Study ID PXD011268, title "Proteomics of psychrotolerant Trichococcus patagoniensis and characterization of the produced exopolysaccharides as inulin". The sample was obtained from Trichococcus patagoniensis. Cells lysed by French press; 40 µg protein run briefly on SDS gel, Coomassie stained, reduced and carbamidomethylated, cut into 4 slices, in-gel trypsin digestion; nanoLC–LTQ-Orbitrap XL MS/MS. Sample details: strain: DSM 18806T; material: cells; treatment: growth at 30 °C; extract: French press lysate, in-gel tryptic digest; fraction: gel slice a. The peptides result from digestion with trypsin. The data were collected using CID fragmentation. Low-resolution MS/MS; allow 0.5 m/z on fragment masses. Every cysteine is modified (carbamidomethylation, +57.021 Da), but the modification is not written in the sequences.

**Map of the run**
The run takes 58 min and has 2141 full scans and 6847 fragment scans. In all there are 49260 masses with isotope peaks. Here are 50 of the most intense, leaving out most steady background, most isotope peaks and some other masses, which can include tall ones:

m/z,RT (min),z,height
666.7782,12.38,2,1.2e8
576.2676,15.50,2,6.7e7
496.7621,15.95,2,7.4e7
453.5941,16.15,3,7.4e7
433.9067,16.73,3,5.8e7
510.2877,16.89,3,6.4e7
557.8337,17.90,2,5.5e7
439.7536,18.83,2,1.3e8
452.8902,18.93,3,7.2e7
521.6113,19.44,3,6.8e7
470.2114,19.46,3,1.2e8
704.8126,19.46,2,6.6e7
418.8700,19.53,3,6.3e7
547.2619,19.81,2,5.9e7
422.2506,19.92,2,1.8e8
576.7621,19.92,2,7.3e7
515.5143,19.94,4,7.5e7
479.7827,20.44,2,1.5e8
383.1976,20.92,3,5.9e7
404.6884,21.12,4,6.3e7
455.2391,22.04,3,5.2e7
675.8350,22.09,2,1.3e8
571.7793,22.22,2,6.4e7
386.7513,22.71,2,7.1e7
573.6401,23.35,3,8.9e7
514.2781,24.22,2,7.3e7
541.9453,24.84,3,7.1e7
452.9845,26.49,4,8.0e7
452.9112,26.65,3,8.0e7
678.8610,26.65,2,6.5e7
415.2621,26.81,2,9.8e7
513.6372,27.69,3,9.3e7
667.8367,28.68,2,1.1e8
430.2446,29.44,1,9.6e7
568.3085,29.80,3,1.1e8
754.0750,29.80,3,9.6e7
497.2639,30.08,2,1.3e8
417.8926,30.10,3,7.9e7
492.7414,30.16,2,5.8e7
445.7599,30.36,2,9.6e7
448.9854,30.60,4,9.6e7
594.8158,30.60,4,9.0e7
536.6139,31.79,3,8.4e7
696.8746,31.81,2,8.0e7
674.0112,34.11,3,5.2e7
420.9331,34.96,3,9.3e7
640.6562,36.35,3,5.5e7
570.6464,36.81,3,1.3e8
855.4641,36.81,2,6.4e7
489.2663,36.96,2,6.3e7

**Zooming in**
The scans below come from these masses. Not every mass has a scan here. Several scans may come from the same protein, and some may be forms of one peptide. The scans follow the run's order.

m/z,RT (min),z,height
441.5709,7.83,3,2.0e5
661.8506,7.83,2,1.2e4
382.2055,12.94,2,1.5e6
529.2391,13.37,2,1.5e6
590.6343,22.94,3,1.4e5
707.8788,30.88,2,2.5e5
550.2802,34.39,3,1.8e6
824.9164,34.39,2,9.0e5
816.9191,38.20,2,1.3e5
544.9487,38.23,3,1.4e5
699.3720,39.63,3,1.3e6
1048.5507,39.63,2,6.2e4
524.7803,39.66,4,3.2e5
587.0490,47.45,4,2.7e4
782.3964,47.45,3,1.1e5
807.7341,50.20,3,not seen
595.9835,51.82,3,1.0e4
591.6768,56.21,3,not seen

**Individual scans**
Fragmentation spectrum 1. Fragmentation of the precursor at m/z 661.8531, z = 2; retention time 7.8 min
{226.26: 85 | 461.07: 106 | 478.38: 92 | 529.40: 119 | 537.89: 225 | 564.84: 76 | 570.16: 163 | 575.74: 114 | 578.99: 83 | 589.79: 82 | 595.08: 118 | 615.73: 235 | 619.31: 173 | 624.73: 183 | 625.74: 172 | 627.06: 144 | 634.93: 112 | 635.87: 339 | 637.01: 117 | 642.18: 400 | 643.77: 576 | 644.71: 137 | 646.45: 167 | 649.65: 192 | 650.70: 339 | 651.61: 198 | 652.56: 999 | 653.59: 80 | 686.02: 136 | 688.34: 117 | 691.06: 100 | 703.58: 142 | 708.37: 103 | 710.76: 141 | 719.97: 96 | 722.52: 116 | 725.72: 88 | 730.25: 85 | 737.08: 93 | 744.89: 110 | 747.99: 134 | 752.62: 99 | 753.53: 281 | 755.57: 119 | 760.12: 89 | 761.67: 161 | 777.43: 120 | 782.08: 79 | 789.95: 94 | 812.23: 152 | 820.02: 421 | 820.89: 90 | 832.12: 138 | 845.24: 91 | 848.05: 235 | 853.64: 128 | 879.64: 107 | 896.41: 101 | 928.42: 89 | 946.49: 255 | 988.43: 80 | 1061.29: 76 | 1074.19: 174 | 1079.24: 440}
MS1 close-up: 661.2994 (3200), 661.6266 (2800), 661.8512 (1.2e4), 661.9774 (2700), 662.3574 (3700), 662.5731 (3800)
Putative peptide: TFKTTEEGGKPK (high)
Source protein: Leucine--tRNA ligase (leuS, A0A2T5IKM5)
Peak assignments:
mz,ion
652.56,precursor-H2O 2+
1079.24,b10
946.49,y9
537.89,y10 2+
461.07,b4-NH3
708.37,b6
845.24,y8
1061.29,b10-H2O

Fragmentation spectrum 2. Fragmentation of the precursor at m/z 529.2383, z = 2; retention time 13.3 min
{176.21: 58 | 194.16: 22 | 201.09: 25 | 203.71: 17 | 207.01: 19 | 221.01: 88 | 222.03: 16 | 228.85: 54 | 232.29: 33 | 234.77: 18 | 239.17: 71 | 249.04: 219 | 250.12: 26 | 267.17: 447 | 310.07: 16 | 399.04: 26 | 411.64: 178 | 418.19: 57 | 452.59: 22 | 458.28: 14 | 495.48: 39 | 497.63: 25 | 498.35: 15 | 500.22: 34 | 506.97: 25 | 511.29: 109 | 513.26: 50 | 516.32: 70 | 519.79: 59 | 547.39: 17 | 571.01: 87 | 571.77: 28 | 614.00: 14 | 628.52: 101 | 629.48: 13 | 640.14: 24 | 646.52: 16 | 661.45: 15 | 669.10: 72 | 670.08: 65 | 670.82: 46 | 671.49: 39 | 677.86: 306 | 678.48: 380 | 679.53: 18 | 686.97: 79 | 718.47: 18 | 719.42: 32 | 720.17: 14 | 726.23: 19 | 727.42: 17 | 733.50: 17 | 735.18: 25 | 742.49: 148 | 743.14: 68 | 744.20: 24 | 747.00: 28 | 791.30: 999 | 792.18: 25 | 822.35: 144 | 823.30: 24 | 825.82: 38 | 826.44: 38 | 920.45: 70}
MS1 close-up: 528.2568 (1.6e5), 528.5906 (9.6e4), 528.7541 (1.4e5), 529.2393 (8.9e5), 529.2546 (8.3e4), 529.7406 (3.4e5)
Putative peptide: HEPFEGEGR (fairly high)
Source protein: 2,3-bisphosphoglycerate-independent phosphoglycerate mutase (gpmI, A0A2T5IN72)
Peak assignments:
mz,ion
791.30,y7
267.17,b2
249.04,b2-H2O
511.29,b4
239.17,a2
920.45,y8
418.19,y4
826.44,b7
232.29,y2
792.18,y7 iso1

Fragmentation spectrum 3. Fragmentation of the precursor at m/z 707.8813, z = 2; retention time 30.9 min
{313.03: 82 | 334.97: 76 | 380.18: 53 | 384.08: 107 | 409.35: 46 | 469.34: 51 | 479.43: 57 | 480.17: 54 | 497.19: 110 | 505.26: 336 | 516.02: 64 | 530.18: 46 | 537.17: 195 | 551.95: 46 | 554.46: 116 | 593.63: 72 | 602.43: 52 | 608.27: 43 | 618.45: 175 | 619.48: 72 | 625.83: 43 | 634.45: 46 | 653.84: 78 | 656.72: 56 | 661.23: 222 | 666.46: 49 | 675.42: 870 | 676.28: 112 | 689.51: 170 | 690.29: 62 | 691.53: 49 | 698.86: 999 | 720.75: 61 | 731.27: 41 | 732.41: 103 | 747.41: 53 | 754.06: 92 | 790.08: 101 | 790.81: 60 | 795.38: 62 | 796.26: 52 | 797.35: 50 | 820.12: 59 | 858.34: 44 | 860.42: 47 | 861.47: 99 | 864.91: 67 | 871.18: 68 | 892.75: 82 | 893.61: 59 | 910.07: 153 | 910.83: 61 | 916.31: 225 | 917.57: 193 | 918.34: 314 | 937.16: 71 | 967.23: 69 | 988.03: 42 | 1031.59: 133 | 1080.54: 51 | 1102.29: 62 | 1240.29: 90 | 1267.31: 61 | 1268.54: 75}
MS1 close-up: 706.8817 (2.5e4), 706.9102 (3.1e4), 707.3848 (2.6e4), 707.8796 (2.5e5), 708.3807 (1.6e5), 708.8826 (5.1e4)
Putative peptide: QALALGAEGVGLCR (high)
Source protein: Pyruvate, phosphate dikinase (C8U37_10580, A0A2T5IMY6)
Peak assignments:
mz,ion
698.86,precursor-H2O 2+
505.26,y4
918.34,y9
661.23,y6
537.17,b6-NH3
1031.59,y10
554.46,b6
497.19,b5
384.08,b4
790.08,y7
861.47,y8
754.06,b8
1240.29,b13
313.03,b3
334.97,y2
1268.54,y13-H2O
967.23,b11
480.17,b5-NH3
1080.54,b12
469.34,a5

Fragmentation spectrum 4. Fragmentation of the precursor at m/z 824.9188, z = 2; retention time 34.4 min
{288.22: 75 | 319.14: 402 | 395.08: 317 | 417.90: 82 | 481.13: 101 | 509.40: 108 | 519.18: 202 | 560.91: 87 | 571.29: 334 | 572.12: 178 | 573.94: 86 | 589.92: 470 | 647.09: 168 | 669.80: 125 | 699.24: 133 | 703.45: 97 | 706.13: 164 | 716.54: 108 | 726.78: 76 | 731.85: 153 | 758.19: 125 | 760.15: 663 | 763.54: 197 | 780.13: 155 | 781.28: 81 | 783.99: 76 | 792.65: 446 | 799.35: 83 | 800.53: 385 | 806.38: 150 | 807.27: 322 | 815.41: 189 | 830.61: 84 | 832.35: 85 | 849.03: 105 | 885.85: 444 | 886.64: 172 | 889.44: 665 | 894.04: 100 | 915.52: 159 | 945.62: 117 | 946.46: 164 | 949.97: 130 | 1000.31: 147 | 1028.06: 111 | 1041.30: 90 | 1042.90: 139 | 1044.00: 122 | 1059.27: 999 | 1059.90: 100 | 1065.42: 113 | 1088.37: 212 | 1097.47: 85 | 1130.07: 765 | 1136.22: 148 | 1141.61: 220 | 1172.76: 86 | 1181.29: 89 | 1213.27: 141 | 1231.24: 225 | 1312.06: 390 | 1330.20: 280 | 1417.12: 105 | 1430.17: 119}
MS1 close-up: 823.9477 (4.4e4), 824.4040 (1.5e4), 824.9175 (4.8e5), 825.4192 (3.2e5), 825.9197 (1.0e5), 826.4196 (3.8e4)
Putative peptide: AM(ox)EEIGLGEIATVSGR (high)
Source protein: 2,3-bisphosphoglycerate-independent phosphoglycerate mutase (gpmI, A0A2T5IN72)
Peak assignments:
mz,ion
1059.27,y11 or b10
889.44,y9
760.15,b7
589.92,b5 or y6
319.14,y3
1231.24,b12
519.18,y5
647.09,b6
1213.27,b12-H2O
1041.30,b10-H2O or y11-H2O
832.35,y8
417.90,y4

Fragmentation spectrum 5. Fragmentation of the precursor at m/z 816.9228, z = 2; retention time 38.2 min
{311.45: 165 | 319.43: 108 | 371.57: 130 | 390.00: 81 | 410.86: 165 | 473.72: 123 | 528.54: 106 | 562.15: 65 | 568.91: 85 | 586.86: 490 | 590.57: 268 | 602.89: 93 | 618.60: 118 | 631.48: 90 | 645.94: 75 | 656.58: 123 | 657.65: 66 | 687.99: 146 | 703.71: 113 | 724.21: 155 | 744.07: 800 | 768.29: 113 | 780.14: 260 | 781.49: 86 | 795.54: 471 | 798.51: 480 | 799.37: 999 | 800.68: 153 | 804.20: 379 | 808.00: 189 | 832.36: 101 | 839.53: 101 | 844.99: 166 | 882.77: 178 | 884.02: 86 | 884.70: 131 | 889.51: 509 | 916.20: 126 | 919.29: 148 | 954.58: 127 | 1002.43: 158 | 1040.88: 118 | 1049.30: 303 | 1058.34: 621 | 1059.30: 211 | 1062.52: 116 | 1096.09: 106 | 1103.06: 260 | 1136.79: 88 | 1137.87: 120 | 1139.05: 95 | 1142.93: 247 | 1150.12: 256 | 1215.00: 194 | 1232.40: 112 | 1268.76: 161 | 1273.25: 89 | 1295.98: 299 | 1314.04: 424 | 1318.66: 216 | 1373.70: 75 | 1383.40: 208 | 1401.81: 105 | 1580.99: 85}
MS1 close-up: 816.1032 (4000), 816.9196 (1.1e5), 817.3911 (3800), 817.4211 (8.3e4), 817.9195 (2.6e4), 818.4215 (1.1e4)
Against scan 4, the neutral mass is about 15.99 Da lighter. The peaks in common include that scan's y8 and y9. Moved by the same mass: scan 4's b7 to 744.07.
Putative peptide: AMEEIGLGEIATVSGR (high)
Source protein: 2,3-bisphosphoglycerate-independent phosphoglycerate mutase (gpmI, A0A2T5IN72)
Peak assignments:
mz,ion
744.07,b7
889.51,y9
586.86,y12 2+
808.00,precursor-H2O 2+
1002.43,y10
832.36,y8
781.49,y15 2+
1373.70,a14

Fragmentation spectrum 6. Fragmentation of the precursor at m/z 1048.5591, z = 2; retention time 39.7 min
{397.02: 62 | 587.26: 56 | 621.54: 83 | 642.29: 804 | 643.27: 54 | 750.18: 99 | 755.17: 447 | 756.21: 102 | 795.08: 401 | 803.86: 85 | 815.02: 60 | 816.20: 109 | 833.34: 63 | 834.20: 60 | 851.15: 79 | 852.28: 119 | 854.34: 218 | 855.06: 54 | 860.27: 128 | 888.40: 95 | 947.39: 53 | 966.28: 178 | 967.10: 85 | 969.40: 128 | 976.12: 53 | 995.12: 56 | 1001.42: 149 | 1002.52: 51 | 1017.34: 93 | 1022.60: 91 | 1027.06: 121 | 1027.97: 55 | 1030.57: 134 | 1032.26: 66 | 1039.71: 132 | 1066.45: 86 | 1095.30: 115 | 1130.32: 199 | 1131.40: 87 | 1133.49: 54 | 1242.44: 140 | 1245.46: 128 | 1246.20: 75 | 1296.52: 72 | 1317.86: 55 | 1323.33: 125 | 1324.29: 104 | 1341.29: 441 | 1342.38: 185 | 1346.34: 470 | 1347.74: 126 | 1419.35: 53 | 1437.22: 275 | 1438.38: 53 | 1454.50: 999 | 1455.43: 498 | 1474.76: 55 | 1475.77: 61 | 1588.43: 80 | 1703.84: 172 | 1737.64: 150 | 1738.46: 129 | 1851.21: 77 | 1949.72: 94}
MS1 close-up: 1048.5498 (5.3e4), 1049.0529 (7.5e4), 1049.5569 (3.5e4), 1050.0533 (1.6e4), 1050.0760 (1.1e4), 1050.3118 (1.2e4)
Putative peptide: ASYADNKTDEFVLPSVIVK (high)
Source protein: 2,3-bisphosphoglycerate-independent phosphoglycerate mutase (gpmI, A0A2T5IN72)
Peak assignments:
mz,ion
1454.50,b13
642.29,y6
1455.43,b13 iso1
1346.34,y12
755.17,y7
1341.29,b12
795.08,y14 2+
854.34,y8
1130.32,y10
1342.38,b12 iso1
966.28,b9
1703.84,y15
1737.64,b16
1001.42,y9
1242.44,b11
1738.46,b16 iso1
969.40,y17 2+
1245.46,y11
1323.33,b12-H2O
852.28,y15 2+
1095.30,b10
1324.29,b12-H2O iso1
756.21,y7 iso1
750.18,b7
1949.72,b18
1131.40,y10 iso1
967.10,b9 iso1
621.54,b11 2+
1588.43,y14
851.15,b8
833.34,b8-H2O
1475.77,y13 iso1
1474.76,y13
643.27,y6 iso1
1002.52,y9 iso1

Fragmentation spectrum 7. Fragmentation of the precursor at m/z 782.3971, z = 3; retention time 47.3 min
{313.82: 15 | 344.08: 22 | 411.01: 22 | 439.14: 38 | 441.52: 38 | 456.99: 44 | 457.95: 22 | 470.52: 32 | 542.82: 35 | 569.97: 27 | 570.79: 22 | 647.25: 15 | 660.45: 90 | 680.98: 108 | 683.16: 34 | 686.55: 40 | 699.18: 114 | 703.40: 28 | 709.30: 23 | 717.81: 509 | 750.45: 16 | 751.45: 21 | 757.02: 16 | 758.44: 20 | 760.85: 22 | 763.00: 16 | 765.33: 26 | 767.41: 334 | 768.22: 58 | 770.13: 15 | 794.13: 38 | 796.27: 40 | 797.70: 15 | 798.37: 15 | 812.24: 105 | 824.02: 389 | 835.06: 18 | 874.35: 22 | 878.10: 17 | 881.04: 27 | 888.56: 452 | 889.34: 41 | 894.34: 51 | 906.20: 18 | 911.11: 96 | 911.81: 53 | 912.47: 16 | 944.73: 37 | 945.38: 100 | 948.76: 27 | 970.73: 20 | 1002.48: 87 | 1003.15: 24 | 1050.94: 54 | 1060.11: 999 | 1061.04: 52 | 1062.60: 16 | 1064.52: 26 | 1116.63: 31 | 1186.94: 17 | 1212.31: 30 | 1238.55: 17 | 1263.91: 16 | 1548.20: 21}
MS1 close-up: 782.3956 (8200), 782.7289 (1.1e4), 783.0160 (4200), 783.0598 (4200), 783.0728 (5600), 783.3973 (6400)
Putative peptide: LLDDLELVDWPESIKEM(ox)QR (high)
Source protein: Leucine--tRNA ligase (leuS, A0A2T5IKM5)
Peak assignments:
mz,ion
1060.11,y17 2+
717.81,y11 2+
888.56,y14 2+
824.02,y13 2+
767.41,y12 2+
699.18,b6
680.98,b6-H2O
812.24,b7
945.38,y15 2+
911.11,b8
660.45,y10 2+
1002.48,y16 2+
1050.94,y17-H2O 2+
456.99,b4
439.14,b4-H2O
1116.63,y18 2+
1212.31,b10
569.97,b5

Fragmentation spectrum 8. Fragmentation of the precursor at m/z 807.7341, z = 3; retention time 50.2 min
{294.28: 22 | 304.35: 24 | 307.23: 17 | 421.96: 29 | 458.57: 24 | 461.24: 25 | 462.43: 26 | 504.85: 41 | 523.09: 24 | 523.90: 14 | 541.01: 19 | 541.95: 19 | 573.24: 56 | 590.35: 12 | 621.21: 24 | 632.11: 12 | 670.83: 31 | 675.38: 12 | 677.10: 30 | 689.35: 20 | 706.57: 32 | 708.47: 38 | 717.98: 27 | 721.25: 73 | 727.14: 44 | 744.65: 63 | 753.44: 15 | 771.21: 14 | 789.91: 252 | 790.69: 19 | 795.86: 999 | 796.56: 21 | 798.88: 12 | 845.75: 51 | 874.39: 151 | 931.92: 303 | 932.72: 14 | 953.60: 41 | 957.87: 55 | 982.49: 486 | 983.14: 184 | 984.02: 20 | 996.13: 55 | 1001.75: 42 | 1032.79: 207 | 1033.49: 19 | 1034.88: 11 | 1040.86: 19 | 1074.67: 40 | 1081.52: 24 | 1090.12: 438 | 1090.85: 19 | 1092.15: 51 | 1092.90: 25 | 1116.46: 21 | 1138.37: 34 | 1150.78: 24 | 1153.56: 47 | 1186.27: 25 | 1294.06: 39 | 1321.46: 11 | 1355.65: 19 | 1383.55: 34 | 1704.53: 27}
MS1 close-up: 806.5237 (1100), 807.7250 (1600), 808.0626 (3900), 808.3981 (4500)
Putative peptide: EINTTDPSYYKWTQWIFTK (high)
Source protein: Leucine--tRNA ligase (leuS, A0A2T5IKM5)
Peak assignments:
mz,ion
982.49,y15 2+
1090.12,y17 2+
931.92,y14 2+
1032.79,y16 2+
874.39,y13 2+
727.14,y17 3+
462.43,y7 2+

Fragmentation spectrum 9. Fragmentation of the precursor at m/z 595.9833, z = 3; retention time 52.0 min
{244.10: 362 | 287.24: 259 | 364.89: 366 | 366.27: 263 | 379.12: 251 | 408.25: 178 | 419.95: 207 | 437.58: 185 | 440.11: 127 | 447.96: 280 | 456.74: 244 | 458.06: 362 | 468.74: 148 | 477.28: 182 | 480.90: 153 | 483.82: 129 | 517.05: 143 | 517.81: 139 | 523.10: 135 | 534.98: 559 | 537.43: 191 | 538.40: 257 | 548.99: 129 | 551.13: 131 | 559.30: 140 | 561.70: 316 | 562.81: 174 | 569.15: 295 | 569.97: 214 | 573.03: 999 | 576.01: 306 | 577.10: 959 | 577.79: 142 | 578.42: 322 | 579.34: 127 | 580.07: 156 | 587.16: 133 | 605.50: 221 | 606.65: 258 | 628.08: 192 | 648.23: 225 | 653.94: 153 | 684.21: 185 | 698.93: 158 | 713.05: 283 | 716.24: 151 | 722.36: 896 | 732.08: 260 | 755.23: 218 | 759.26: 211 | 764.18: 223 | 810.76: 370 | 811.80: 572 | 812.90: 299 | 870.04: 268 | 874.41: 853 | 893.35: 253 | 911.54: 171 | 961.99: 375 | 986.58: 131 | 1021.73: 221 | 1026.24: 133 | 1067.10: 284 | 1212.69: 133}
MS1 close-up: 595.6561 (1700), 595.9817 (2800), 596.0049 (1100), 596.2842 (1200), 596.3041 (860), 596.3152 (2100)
Putative peptide: LLDDLELVDWPESIK as its M+1 isotope (high)
Source protein: Leucine--tRNA ligase (leuS, A0A2T5IKM5)
Peak assignments:
mz,ion
573.03,y5
722.36,y12 2+
874.41,y7
287.24,y5 2+
606.65,b10 2+
456.74,b8 2+
759.26,y6
437.58,y7 2+
911.54,b8
1212.69,b10

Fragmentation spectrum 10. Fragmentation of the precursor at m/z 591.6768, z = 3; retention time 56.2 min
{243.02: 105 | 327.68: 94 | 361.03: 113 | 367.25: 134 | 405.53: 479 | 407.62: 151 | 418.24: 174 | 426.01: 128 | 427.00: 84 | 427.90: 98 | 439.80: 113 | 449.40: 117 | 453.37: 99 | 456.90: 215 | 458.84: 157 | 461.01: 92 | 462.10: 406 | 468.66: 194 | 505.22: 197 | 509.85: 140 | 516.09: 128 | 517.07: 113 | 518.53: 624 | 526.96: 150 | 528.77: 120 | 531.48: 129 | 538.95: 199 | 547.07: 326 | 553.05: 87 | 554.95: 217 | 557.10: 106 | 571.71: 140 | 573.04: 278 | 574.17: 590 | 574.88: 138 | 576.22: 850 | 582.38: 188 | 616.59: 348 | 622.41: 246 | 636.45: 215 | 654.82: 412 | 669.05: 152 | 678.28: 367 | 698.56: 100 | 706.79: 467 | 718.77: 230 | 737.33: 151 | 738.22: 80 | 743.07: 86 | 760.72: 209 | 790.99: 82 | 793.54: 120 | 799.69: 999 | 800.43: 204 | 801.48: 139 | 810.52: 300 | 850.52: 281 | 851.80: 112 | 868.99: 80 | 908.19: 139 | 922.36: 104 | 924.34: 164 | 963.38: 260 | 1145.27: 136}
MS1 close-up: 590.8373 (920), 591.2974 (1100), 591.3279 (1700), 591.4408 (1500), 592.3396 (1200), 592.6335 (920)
Putative peptide: SKTPVAIIILDGFGWR (high)
Source protein: 2,3-bisphosphoglycerate-independent phosphoglycerate mutase (gpmI, A0A2T5IN72)
Peak assignments:
mz,ion
576.22,b11 2+
405.53,b8 2+
706.79,b14 2+
462.10,b9 2+
678.28,b13 2+
810.52,b8
850.52,y7
963.38,y8
622.41,y5
538.95,y9 2+
418.24,y3
737.33,y6
738.22,y6 iso1

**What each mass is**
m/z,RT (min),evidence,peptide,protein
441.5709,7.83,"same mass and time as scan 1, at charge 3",TFKTTEEGGKPK,leuS
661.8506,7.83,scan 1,TFKTTEEGGKPK,leuS
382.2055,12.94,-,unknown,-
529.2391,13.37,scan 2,HEPFEGEGR,gpmI
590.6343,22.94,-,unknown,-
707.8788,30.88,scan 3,QALALGAEGVGLCR,"Pyruvate, phosphate dikinase (A0A2T5IMY6)"
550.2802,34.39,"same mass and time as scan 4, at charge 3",AM(ox)EEIGLGEIATVSGR,gpmI
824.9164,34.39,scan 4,AM(ox)EEIGLGEIATVSGR,gpmI
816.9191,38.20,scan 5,AMEEIGLGEIATVSGR,gpmI
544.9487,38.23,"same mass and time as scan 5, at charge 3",AMEEIGLGEIATVSGR,gpmI
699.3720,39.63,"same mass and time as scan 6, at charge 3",ASYADNKTDEFVLPSVIVK,gpmI
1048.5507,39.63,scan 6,ASYADNKTDEFVLPSVIVK,gpmI
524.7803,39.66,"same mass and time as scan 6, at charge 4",ASYADNKTDEFVLPSVIVK,gpmI
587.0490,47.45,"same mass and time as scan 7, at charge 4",LLDDLELVDWPESIKEM(ox)QR,leuS
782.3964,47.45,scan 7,LLDDLELVDWPESIKEM(ox)QR,leuS
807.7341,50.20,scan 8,EINTTDPSYYKWTQWIFTK,leuS
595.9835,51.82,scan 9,LLDDLELVDWPESIK as its M+1 isotope,leuS
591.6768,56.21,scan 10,SKTPVAIIILDGFGWR,gpmI

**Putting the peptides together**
- Scans 1, 7, 8 and 9: 4 peptides of Leucine--tRNA ligase (leuS, A0A2T5IKM5). These scans cover residues 21-32, 123-141 and 201-219 of its 804 residues.
- Scans 2, 4, 5, 6 and 10: 4 peptides of 2,3-bisphosphoglycerate-independent phosphoglycerate mutase (gpmI, A0A2T5IN72). These scans cover residues 2-17, 170-185, 222-240 and 347-355 of its 510 residues.